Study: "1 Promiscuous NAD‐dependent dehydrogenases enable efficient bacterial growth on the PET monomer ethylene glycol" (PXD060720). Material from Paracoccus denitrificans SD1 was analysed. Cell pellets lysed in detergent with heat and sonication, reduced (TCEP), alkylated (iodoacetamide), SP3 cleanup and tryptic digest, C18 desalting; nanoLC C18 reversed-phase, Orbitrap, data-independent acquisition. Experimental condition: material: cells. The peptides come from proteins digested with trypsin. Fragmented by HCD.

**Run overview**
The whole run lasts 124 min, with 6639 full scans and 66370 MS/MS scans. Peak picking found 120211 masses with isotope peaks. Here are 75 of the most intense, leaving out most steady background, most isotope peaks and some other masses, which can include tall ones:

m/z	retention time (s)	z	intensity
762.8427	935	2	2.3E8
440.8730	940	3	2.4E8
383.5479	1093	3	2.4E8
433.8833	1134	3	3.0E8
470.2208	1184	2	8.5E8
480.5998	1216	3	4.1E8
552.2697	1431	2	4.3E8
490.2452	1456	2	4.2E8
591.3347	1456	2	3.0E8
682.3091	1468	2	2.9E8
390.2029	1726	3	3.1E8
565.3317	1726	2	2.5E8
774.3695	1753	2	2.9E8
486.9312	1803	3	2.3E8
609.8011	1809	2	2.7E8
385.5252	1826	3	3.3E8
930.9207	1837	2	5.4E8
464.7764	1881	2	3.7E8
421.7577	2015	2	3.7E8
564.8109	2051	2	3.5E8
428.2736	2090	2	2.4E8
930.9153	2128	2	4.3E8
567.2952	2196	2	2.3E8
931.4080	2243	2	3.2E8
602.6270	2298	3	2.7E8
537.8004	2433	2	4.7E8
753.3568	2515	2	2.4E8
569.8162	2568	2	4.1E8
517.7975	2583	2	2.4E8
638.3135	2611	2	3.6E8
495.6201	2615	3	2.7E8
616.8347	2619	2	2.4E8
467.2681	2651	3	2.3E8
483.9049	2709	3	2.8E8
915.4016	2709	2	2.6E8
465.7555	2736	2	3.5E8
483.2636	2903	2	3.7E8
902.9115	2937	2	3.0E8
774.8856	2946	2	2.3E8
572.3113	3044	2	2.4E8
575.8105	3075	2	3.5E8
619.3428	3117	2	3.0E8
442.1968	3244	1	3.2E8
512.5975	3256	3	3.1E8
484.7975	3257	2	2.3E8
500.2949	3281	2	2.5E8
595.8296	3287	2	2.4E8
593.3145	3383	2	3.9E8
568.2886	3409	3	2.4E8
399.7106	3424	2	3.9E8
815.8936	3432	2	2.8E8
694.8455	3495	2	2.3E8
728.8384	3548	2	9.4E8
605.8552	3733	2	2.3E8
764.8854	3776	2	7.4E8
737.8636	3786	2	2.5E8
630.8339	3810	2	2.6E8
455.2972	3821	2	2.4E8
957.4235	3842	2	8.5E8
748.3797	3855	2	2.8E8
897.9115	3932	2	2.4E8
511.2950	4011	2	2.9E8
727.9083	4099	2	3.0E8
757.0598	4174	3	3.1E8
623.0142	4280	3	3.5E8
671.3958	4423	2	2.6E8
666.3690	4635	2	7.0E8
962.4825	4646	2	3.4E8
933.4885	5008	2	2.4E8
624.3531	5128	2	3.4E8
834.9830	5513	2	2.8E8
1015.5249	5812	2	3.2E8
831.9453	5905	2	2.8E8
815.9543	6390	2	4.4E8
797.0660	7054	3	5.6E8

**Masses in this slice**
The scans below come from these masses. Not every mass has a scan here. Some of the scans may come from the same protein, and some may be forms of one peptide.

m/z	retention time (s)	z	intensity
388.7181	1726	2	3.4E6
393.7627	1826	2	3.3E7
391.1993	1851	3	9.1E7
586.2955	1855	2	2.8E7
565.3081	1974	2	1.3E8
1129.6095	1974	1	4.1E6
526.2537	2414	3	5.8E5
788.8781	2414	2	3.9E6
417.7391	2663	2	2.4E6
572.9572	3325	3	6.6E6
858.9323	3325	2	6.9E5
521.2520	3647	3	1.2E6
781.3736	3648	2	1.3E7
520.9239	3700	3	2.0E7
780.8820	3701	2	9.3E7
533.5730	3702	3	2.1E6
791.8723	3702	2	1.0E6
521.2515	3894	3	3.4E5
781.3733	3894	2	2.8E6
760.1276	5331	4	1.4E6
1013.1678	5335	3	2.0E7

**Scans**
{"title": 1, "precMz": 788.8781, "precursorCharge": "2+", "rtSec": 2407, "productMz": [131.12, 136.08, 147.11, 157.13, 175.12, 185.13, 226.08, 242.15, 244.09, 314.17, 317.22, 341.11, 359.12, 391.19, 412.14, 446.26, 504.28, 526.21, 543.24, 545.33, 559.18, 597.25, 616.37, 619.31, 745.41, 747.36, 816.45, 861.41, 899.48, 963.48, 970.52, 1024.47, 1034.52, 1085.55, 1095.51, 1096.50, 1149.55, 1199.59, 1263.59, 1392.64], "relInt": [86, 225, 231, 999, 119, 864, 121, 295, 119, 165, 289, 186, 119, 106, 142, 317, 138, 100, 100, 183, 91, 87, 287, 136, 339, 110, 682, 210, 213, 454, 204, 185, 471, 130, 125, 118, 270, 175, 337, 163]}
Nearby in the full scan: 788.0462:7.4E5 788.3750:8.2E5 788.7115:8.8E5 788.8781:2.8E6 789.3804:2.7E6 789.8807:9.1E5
Leading candidate: ALENDAM[Oxidation]AEAVEGIK (almost certain)
Source protein: 30S ribosomal protein S1 (Pden_3786, A1B8K8)
Annotation:
| m/z | ion |
|---|---|
| 157.13 | a2 |
| 185.13 | b2 |
| 816.45 | y8 |
| 1034.52 | y10 |
| 963.48 | y9 |
| 745.41 | y7 |
| 1263.59 | y12 |
| 446.26 | y4 |
| 317.22 | y3 |
| 616.37 | y6 |
| 1149.55 | y11 |
| 147.11 | y1 |
| 899.48 | y9-CH4SO |
| 970.52 | y10-CH4SO |
| 341.11 | internal-END-H2O |
| 545.33 | y5 |
| 1199.59 | y12-CH4SO |
| 314.17 | b3 |
| 1392.64 | y13 |
| 1085.55 | y11-CH4SO |
| 226.08 | internal-EN-H2O |
| 359.12 | internal-END |
| 244.09 | internal-EN |
| 526.21 | b5-NH3 |
| 543.24 | b5 |
| 597.25 | b6-NH3 |
Another precursor seems to contribute: IQIVGHTDSTGSAAYNQDLSER (3+, m/z 788.05): y1 175.12, b2 242.15, y3 391.19, y4 504.28, y5 619.31, y6 747.36, y7 861.41, y8 1024.47, y9 1095.51

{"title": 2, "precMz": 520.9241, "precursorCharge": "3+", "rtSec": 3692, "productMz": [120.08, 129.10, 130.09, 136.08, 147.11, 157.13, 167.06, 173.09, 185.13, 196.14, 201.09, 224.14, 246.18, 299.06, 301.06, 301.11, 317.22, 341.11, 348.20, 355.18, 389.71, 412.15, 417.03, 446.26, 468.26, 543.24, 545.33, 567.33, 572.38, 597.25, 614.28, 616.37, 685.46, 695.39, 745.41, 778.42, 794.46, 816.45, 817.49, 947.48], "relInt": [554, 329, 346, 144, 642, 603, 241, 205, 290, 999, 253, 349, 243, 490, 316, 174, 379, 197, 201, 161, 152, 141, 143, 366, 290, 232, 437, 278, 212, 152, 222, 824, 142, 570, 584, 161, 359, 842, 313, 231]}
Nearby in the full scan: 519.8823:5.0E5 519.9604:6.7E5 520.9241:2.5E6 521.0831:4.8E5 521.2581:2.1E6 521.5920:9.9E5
Relative to scan 1, this peptide measures about 15.99 Da lighter. Recurring here: that scan's b5, y1, y3, y4, y5, y6, y7 and y8. Shifted by that mass: scan 1's y9 to 947.48.
Leading candidate: ALENDAMAEAVEGIK (almost certain)
Source protein: 30S ribosomal protein S1 (Pden_3786, A1B8K8)
Annotation:
| m/z | ion |
|---|---|
| 816.45 | y8 |
| 616.37 | y6 |
| 147.11 | y1 |
| 157.13 | a2 |
| 745.41 | y7 |
| 545.33 | y5 |
| 317.22 | y3 |
| 446.26 | y4 |
| 130.09 | y1-NH3 |
| 129.10 | y1-H2O |
| 185.13 | b2 |
| 201.09 | internal-AE |
| 543.24 | b5 |
| 947.48 | y9 |
| 614.28 | b6 |
| 173.09 | internal-AE-CO |
| 301.11 | internal-NDA |
| 597.25 | b6-NH3 |

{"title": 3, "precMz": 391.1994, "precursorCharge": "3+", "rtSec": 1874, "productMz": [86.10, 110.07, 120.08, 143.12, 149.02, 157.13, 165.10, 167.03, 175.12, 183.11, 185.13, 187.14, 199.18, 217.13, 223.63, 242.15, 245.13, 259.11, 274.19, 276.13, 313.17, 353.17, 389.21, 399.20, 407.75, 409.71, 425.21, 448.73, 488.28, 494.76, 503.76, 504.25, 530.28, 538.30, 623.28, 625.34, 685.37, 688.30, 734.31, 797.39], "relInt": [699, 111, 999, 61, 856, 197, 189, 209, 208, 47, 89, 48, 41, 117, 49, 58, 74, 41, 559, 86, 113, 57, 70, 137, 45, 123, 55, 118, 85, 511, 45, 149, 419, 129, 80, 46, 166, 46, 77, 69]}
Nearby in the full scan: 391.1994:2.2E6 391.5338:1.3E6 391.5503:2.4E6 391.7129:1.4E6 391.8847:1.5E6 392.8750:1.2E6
Leading candidate: FQVGDHVDVR (almost certain)
Source protein: 30S ribosomal protein S1 (Pden_3786, A1B8K8)
Annotation:
| m/z | ion |
|---|---|
| 120.08 | imm. F |
| 274.19 | y2 |
| 175.12 | y1 |
| 504.25 | y9-NH3++ |
| 399.20 | y7++ |
| 448.73 | y8++ |
| 313.17 | y5++ |
| 110.07 | imm. H |
| 276.13 | b2 |
| 488.28 | y4 |
| 389.21 | y3 |
| 797.39 | y7 |
| 625.34 | y5 |
| 503.76 | y9-H2O++ |
| 259.11 | b2-NH3 |

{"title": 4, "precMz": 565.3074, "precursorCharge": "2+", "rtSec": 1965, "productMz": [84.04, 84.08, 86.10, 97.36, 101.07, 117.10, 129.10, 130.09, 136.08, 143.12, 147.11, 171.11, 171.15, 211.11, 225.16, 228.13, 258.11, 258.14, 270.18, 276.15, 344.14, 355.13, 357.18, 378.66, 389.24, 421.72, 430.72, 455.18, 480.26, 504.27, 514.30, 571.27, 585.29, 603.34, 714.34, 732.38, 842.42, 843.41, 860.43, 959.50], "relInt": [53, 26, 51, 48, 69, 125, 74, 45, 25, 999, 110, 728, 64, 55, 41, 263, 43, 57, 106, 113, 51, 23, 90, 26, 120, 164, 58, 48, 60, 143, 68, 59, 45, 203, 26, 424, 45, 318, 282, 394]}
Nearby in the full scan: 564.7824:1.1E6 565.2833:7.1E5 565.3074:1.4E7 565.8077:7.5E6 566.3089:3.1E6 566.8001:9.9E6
Leading candidate: AVVQEVDIEK (almost certain)
Source protein: 30S ribosomal protein S1 (Pden_3786, A1B8K8)
Annotation:
| m/z | ion |
|---|---|
| 143.12 | a2 |
| 171.11 | b2 |
| 732.38 | y6 |
| 959.50 | y8 |
| 843.41 | y7-NH3 |
| 860.43 | y7 |
| 228.13 | internal-VQ |
| 603.34 | y5 |
| 421.72 | y7-H2O++ |
| 504.27 | y4 |
| 389.24 | y3 |
| 276.15 | y2 |
| 147.11 | y1 |
| 270.18 | b3 |
| 357.18 | internal-VQE |
| 129.10 | y1-H2O |
| 101.07 | imm. Q |
| 480.26 | y8++ |
| 430.72 | y7++ |
| 258.14 | y2-H2O |
| 84.04 | imm. E-H2O |
| 344.14 | internal-EVD |
| 86.10 | imm. L/I |
| 842.42 | y7-H2O |
| 130.09 | y1-NH3 |
| 258.11 | internal-QE |
| 84.08 | imm. K-NH3 |

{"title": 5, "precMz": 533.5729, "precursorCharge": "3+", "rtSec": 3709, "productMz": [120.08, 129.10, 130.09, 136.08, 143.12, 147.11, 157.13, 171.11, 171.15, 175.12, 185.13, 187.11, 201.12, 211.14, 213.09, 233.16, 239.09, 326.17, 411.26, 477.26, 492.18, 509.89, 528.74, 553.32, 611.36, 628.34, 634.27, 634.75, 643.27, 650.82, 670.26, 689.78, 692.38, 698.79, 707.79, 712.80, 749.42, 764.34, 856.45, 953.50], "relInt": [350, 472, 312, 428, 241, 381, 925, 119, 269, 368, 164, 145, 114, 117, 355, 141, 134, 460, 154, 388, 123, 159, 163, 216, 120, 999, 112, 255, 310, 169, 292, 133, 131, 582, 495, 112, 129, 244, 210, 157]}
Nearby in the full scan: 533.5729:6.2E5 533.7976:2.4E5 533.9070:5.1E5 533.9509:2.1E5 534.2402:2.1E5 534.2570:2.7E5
Leading candidate: ALENDAMAEAVEGIK plus a calcium ion in place of two protons (+37.947 Da), site not determined (about even)
Source protein: 30S ribosomal protein S1 (Pden_3786, A1B8K8), if the peptide is right
Annotation:
| m/z | ion |
|---|---|
| 157.13 | a2 |
| 698.79 | y13-H2O++ |
| 707.79 | y13++ |
| 129.10 | y1-H2O |
| 147.11 | y1 |
| 130.09 | y1-NH3 |
| 643.27 | y12++ |
| 764.34 | y14++ |
| 185.13 | b2 |
| 528.74 | y10++ |
| 509.89 | y14+++ |
| 634.27 | y12-H2O++ |

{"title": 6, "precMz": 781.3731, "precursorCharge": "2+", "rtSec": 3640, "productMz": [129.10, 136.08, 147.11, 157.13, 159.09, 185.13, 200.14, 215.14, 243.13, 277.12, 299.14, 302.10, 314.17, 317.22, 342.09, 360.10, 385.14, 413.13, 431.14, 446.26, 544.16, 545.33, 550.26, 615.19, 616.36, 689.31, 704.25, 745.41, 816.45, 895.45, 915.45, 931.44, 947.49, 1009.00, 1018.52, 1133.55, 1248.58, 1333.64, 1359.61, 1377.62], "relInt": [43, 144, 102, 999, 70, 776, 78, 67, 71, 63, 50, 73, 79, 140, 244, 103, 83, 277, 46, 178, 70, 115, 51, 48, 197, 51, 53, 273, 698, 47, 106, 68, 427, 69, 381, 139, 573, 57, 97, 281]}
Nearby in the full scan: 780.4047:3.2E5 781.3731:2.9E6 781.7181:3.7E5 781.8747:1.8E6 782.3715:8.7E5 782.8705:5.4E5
Compared with scan 2, the neutral mass is about 0.98 Da heavier. Shared peaks include that scan's y1, y3, y4, y5, y6, y7, y8 and y9.
Leading candidate: ALEN[Deamidated]DAMAEAVEGIK (almost certain)
Source protein: 30S ribosomal protein S1 (Pden_3786, A1B8K8)
Annotation:
| m/z | ion |
|---|---|
| 157.13 | a2 |
| 185.13 | b2 |
| 816.45 | y8 |
| 1248.58 | y12 |
| 947.49 | y9 |
| 1018.52 | y10 |
| 1377.62 | y13 |
| 745.41 | y7 |
| 342.09 | internal-EN[Deamidated]D-H2O |
| 616.36 | y6 |
| 446.26 | y4 |
| 317.22 | y3 |
| 1133.55 | y11 |
| 545.33 | y5 |
| 360.10 | internal-EN[Deamidated]D |
| 147.11 | y1 |
| 1359.61 | y13-H2O |
| 314.17 | b3 |
| 302.10 | internal-N[Deamidated]DA |
| 243.13 | internal-LE |
| 215.14 | internal-LE-CO |
| 689.31 | y13++ |
| 431.14 | internal-EN[Deamidated]DA |
| 129.10 | y1-H2O |

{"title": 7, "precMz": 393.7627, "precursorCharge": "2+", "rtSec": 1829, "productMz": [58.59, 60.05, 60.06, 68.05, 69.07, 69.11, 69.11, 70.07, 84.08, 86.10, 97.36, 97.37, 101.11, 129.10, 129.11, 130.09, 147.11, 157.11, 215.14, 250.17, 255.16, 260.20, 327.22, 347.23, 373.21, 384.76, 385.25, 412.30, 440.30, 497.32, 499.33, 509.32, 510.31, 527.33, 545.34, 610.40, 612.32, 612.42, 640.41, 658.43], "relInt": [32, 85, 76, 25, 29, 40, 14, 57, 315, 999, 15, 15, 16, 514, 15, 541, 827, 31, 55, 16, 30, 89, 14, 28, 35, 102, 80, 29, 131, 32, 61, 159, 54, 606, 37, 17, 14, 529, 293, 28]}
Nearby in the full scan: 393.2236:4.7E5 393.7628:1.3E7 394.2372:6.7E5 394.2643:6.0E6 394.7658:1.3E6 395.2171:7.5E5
Leading candidate: RLGLSIK (almost certain)
Source protein: 30S ribosomal protein S1 (Pden_3786, A1B8K8)
Annotation:
| m/z | ion |
|---|---|
| 86.10 | imm. L/I |
| 147.11 | y1 |
| 527.33 | b5 |
| 130.09 | y1-NH3 |
| 612.42 | a6 |
| 129.10 | y1-H2O |
| 84.08 | imm. K-NH3 |
| 640.41 | b6 |
| 509.32 | b5-H2O |
| 440.30 | b4 |
| 384.76 | p-H2O++ |
| 260.20 | y2 |
| 60.05 | imm. S |
| 385.25 | p-NH3++ |
| 499.33 | a5 |
| 255.16 | b5-H2O++ |
| 412.30 | a4 |
| 347.23 | y3 |
| 101.11 | imm. K |
| 129.11 | a1 |
| 327.22 | b3 |

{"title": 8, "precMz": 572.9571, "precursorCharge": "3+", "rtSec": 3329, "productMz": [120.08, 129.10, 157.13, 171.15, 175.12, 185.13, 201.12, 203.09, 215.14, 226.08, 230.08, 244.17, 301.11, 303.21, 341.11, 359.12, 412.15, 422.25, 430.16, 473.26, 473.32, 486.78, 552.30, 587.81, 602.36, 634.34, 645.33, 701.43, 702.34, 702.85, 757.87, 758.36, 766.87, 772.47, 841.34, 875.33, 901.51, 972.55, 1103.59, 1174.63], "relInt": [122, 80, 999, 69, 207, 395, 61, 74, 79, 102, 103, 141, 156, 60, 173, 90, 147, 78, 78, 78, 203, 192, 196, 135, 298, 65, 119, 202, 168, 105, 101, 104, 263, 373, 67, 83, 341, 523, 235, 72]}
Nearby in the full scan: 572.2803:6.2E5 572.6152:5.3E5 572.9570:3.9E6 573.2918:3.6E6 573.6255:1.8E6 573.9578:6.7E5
Relative to scan 2, this peptide measures about 156.10 Da heavier. Recurring here: that scan's b2. Moved by the same mass: scan 2's y1 to 303.21 (y2 here), y3 to 473.32 (y4 here), y4 to 602.36 (y5 here), y5 to 701.43 (y6 here), y6 to 772.47 (y7 here).
Leading candidate: ALENDAMAEAVEGIKR (almost certain)
Source protein: 30S ribosomal protein S1 (Pden_3786, A1B8K8)
Annotation:
| m/z | ion |
|---|---|
| 157.13 | a2 |
| 972.55 | y9 |
| 185.13 | b2 |
| 772.47 | y7 |
| 901.51 | y8 |
| 602.36 | y5 |
| 766.87 | y14++ |
| 1103.59 | y10 |
| 175.12 | y1 |
| 473.32 | y4 |
| 701.43 | y6 |
| 552.30 | y10++ |
| 486.78 | y9++ |
| 341.11 | internal-END-H2O |
| 301.11 | internal-NDA |
| 587.81 | y11++ |
| 645.33 | y12++ |
| 758.36 | y14-NH3++ |
| 230.08 | internal-ND |
| 757.87 | y14-H2O++ |
| 359.12 | internal-END |
| 430.16 | internal-ENDA |
| 203.09 | internal-AM |
| 1174.63 | y11 |
| 303.21 | y2 |

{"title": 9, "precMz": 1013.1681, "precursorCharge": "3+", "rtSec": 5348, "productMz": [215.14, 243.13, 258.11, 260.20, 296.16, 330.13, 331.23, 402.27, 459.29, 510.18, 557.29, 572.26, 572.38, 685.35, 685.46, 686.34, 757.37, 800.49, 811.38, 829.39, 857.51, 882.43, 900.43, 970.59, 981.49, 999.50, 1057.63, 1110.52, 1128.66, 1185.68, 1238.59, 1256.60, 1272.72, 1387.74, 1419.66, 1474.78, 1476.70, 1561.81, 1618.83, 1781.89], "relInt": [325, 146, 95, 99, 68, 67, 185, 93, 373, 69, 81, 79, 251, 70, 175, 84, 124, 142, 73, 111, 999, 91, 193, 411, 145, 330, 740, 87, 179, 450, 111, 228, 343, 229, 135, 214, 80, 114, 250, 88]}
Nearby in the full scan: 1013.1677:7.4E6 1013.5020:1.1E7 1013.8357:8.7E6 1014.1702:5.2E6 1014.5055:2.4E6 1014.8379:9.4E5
Leading candidate: EIAEEKEAVEQYGSSDSGASLGDILGAALK (almost certain)
Source protein: 30S ribosomal protein S1 (Pden_3786, A1B8K8)
Annotation:
| m/z | ion |
|---|---|
| 857.51 | y9 |
| 1057.63 | y11 |
| 1185.68 | y13 |
| 970.59 | y10 |
| 459.29 | y5 |
| 1272.72 | y14 |
| 999.50 | b9 |
| 215.14 | a2 |
| 572.38 | y6 |
| 1618.83 | y18 |
| 1387.74 | y15 |
| 1256.60 | b11 |
| 1474.78 | y16 |
| 900.43 | b8 |
| 331.23 | y3 |
| 1128.66 | y12 |
| 685.46 | y7 |
| 243.13 | b2 |
| 981.49 | b9-H2O |
| 800.49 | y8 |
| 1419.66 | b12 |
| 1561.81 | y17 |
| 829.39 | b7 |
| 1238.59 | b11-H2O |
| 260.20 | y2 |
| 258.11 | internal-EQ |
| 402.27 | y4 |
| 882.43 | b8-H2O |
| 1781.89 | y19 |
| 572.26 | b5 |
| 811.38 | b7-H2O |
| 296.16 | b3-H2O |
| 330.13 | internal-AEE |

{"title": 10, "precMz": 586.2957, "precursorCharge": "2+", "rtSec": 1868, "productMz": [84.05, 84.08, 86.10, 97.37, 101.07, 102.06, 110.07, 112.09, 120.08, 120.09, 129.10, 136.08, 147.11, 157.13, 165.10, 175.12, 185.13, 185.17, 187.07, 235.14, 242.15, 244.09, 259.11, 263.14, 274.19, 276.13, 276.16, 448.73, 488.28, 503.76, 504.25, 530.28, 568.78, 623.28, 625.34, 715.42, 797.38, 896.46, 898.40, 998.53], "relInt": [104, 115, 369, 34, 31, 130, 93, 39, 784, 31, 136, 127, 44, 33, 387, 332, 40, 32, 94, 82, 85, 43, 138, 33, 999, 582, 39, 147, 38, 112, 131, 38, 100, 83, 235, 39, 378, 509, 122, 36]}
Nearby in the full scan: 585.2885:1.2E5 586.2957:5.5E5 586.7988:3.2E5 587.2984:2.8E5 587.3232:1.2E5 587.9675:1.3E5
Same neutral mass as scan 3, in a different charge state and at about the same time. The peaks in common include scan 3's b2, y1, y2, y4, y5, y7 and y8++.
Leading candidate: FQVGDHVDVR (almost certain)
Source protein: 30S ribosomal protein S1 (Pden_3786, A1B8K8)
Annotation:
| m/z | ion |
|---|---|
| 274.19 | y2 |
| 120.08 | imm. F |
| 276.13 | b2 |
| 896.46 | y8 |
| 797.38 | y7 |
| 175.12 | y1 |
| 625.34 | y5 |
| 448.73 | y8++ |
| 259.11 | b2-NH3 |
| 504.25 | y9-NH3++ |
| 898.40 | b8 |
| 503.76 | y9-H2O++ |
| 84.05 | imm. Q-NH3 |
| 110.07 | imm. H |
| 112.09 | imm. R-NH3 |
| 488.28 | y4 |
| 101.07 | imm. Q |

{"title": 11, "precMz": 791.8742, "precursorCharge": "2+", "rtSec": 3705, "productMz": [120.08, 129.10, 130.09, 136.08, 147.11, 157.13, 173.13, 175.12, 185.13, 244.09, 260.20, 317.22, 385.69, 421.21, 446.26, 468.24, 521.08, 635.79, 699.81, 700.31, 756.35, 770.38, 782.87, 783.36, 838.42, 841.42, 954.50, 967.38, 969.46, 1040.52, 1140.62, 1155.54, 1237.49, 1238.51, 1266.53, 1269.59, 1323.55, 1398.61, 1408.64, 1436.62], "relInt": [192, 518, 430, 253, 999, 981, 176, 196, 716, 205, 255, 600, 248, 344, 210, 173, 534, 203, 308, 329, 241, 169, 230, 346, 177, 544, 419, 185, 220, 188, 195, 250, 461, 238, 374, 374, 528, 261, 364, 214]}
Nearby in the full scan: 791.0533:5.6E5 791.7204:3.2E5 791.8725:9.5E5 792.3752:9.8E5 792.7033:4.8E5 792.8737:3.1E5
Compared with scan 2, the neutral mass is about 21.98 Da heavier. Shared peaks include that scan's b2, y1, y3 and y4. Moved by the same mass: scan 2's y8 to 838.42, y9 to 969.46.
Leading candidate: ALENDAMAEAVEGIK + a sodium ion in place of a proton (+21.982 Da) (site open) (highly likely)
Source protein: 30S ribosomal protein S1 (Pden_3786, A1B8K8)
Annotation:
| m/z | ion |
|---|---|
| 147.11 | y1 |
| 157.13 | a2 |
| 185.13 | b2 |
| 317.22 | y3 |
| 1323.55 | b13 |
| 129.10 | y1-H2O |
| 130.09 | y1-NH3 |
| 1269.59 | y12 |
| 1266.53 | b12 |
| 1408.64 | a14 |
| 783.36 | p-NH3++ |
| 700.31 | y13++ isotope |
| 699.81 | y13++ |
| 1398.61 | y13 |
| 260.20 | y2 |
| 1155.54 | y11 |
| 756.35 | y14++ |
| 782.87 | p-H2O++ |
| 969.46 | y9 |
| 1436.62 | b14 |
| 446.26 | y4 |
| 244.09 | internal-EN |
| 1040.52 | y10 |
| 967.38 | b9 |
| 838.42 | y8 |

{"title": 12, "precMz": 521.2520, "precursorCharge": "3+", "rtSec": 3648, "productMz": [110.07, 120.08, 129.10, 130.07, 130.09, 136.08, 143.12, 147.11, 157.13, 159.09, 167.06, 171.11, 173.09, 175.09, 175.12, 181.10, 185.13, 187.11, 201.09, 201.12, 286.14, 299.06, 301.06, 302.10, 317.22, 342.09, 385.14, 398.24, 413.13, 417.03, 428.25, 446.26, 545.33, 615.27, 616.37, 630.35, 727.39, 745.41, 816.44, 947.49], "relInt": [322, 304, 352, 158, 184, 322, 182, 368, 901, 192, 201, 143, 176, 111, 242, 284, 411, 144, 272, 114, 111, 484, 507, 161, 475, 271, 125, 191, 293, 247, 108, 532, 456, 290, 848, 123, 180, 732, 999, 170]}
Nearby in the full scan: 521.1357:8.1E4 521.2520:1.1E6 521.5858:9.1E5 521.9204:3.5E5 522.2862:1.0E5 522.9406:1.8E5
The same neutral mass as scan 6, at another charge and at about the same time. Shared peaks include scan 6's y1, y3, y4, y5, y6, y7, y8 and y9.
Leading candidate: ALEN[Deamidated]DAMAEAVEGIK (highly likely)
Source protein: 30S ribosomal protein S1 (Pden_3786, A1B8K8)
Annotation:
| m/z | ion |
|---|---|
| 816.44 | y8 |
| 157.13 | a2 |
| 616.37 | y6 |
| 745.41 | y7 |
| 446.26 | y4 |
| 317.22 | y3 |
| 545.33 | y5 |
| 185.13 | b2 |
| 147.11 | y1 |
| 129.10 | y1-H2O |
| 201.09 | internal-AE |
| 130.09 | y1-NH3 |
| 143.12 | internal-AV-CO |
| 727.39 | y7-H2O |
| 173.09 | internal-AE-CO |
| 947.49 | y9 |
| 302.10 | internal-N[Deamidated]DA |
| 171.11 | internal-AV |
| 286.14 | internal-VEG |
| 428.25 | y4-H2O |

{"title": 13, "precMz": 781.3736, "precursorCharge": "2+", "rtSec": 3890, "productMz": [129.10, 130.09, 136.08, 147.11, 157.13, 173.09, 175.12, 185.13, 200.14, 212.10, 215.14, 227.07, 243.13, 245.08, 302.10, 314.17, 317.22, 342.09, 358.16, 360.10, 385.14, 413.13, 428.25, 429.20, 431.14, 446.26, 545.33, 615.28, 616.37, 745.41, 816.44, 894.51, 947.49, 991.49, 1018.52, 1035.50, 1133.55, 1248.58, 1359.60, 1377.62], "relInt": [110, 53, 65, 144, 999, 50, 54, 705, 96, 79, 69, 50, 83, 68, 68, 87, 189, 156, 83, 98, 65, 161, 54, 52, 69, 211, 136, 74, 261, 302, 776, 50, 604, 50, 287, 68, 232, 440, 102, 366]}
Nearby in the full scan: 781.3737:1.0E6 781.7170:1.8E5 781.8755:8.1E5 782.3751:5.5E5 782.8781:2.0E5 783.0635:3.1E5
Same precursor as scan 6, but 4 min later. Recurring here: that scan's y6, y7, y8, y9, y10, y11, y12 and y13.
Leading candidate: ALEN[Deamidated]DAMAEAVEGIK (almost certain)
Source protein: 30S ribosomal protein S1 (Pden_3786, A1B8K8)
Annotation:
| m/z | ion |
|---|---|
| 157.13 | a2 |
| 816.44 | y8 |
| 185.13 | b2 |
| 947.49 | y9 |
| 1248.58 | y12 |
| 1377.62 | y13 |
| 745.41 | y7 |
| 1018.52 | y10 |
| 616.37 | y6 |
| 1133.55 | y11 |
| 446.26 | y4 |
| 317.22 | y3 |
| 342.09 | internal-EN[Deamidated]D-H2O |
| 147.11 | y1 |
| 545.33 | y5 |
| 129.10 | y1-H2O |
| 1359.60 | y13-H2O |
| 360.10 | internal-EN[Deamidated]D |
| 314.17 | b3 |
| 243.13 | internal-LE |
| 358.16 | internal-LEN[Deamidated] |
| 215.14 | internal-LE-CO |
| 431.14 | internal-EN[Deamidated]DA |
| 245.08 | internal-EN[Deamidated] |
| 302.10 | internal-N[Deamidated]DA |
| 428.25 | y4-H2O |
| 130.09 | y1-NH3 |
| 429.20 | b4 |
| 227.07 | internal-EN[Deamidated]-H2O |

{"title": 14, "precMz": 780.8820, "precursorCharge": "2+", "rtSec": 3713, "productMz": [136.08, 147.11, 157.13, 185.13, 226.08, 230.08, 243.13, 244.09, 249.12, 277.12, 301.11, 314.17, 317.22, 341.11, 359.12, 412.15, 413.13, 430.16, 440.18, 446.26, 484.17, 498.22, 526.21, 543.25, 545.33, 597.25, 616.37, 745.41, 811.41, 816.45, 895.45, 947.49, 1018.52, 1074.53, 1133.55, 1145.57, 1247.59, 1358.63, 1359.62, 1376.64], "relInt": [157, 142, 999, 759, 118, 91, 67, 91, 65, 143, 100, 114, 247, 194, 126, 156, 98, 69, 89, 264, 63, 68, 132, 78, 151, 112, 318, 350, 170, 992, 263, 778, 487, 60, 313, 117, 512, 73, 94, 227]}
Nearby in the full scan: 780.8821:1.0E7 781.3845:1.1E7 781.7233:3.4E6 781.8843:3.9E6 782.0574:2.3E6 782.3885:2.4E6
The same neutral mass as scan 2, at another charge and at about the same time. The peaks in common include that scan's y1, y3, y4, y5, y6, y7, y8 and y9.
Leading candidate: ALENDAMAEAVEGIK (almost certain)
Source protein: 30S ribosomal protein S1 (Pden_3786, A1B8K8)
Annotation:
| m/z | ion |
|---|---|
| 157.13 | a2 |
| 816.45 | y8 |
| 947.49 | y9 |
| 185.13 | b2 |
| 1247.59 | y12 |
| 1018.52 | y10 |
| 745.41 | y7 |
| 616.37 | y6 |
| 1133.55 | y11 |
| 446.26 | y4 |
| 317.22 | y3 |
| 1376.64 | y13 |
| 341.11 | internal-END-H2O |
| 545.33 | y5 |
| 147.11 | y1 |
| 526.21 | b5-NH3 |
| 359.12 | internal-END |
| 226.08 | internal-EN-H2O |
| 314.17 | b3 |
| 597.25 | b6-NH3 |
| 301.11 | internal-NDA |
| 1359.62 | y13-NH3 |
| 230.08 | internal-ND |
| 244.09 | internal-EN |
| 1358.63 | y13-H2O |
| 430.16 | internal-ENDA |
| 243.13 | internal-LE |

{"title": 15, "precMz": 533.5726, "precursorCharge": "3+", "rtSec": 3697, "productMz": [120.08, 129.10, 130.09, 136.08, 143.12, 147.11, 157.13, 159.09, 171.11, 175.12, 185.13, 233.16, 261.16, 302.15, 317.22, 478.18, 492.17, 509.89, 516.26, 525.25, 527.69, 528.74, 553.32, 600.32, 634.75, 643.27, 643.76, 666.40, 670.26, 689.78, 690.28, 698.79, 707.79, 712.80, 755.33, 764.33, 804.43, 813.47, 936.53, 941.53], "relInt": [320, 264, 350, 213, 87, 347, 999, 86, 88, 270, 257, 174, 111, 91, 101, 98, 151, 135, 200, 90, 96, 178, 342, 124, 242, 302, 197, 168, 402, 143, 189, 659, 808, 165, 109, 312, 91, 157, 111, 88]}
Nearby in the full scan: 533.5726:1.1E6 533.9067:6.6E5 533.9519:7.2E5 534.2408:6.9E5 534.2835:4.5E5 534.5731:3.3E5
Leading candidate: ALENDAMAEAVEGIK with a calcium ion in place of two protons (+37.947 Da); the site is not settled (about even)
Source protein: 30S ribosomal protein S1 (Pden_3786, A1B8K8), if the peptide is right
Annotation:
| m/z | ion |
|---|---|
| 157.13 | a2 |
| 707.79 | y13++ |
| 698.79 | y13-H2O++ |
| 130.09 | y1-NH3 |
| 147.11 | y1 |
| 764.33 | y14++ |
| 643.27 | y12++ |
| 129.10 | y1-H2O |
| 185.13 | b2 |
| 528.74 | y10++ |
| 509.89 | y14+++ |
| 755.33 | y14-H2O++ |
| 317.22 | y3 |
| 171.11 | internal-AV |
| 143.12 | internal-AV-CO |

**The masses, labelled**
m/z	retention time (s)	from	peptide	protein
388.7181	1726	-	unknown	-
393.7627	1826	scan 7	RLGLSIK	30S ribosomal protein S1 (A1B8K8)
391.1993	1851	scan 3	FQVGDHVDVR	30S ribosomal protein S1 (A1B8K8)
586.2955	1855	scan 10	FQVGDHVDVR	30S ribosomal protein S1 (A1B8K8)
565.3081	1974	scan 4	AVVQEVDIEK	30S ribosomal protein S1 (A1B8K8)
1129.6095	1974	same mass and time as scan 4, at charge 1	AVVQEVDIEK	30S ribosomal protein S1 (A1B8K8)
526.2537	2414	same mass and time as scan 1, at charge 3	ALENDAM[Oxidation]AEAVEGIK	30S ribosomal protein S1 (A1B8K8)
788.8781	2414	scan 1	ALENDAM[Oxidation]AEAVEGIK	30S ribosomal protein S1 (A1B8K8)
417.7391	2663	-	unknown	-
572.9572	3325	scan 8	ALENDAMAEAVEGIKR	30S ribosomal protein S1 (A1B8K8)
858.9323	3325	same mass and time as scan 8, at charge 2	ALENDAMAEAVEGIKR	30S ribosomal protein S1 (A1B8K8)
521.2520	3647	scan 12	ALEN[Deamidated]DAMAEAVEGIK	30S ribosomal protein S1 (A1B8K8)
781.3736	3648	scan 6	ALEN[Deamidated]DAMAEAVEGIK	30S ribosomal protein S1 (A1B8K8)
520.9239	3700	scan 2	ALENDAMAEAVEGIK	30S ribosomal protein S1 (A1B8K8)
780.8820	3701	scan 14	ALENDAMAEAVEGIK	30S ribosomal protein S1 (A1B8K8)
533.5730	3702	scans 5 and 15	ALENDAMAEAVEGIK with a calcium ion in place of two protons (+37.947 Da); the site is not settled (only a guess)	30S ribosomal protein S1 (A1B8K8), if the peptide is right
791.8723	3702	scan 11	ALENDAMAEAVEGIK and a sodium ion in place of a proton (+21.982 Da), position not fixed by the fragments	30S ribosomal protein S1 (A1B8K8)
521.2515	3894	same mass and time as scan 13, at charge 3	ALEN[Deamidated]DAMAEAVEGIK	30S ribosomal protein S1 (A1B8K8)
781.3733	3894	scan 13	ALEN[Deamidated]DAMAEAVEGIK	30S ribosomal protein S1 (A1B8K8)
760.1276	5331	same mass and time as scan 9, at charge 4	EIAEEKEAVEQYGSSDSGASLGDILGAALK	30S ribosomal protein S1 (A1B8K8)
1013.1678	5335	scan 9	EIAEEKEAVEQYGSSDSGASLGDILGAALK	30S ribosomal protein S1 (A1B8K8)

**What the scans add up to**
- Scans 1, 2, 3, 4, 6, 7, 8, 9, 10, 11, 12, 13 and 14: 6 peptides of 30S ribosomal protein S1 (Pden_3786, A1B8K8). These scans cover residues 434-443, 452-467, 511-520, 530-536 and 539-568 of its 571 residues. Scans 5 and 15 may belong here too.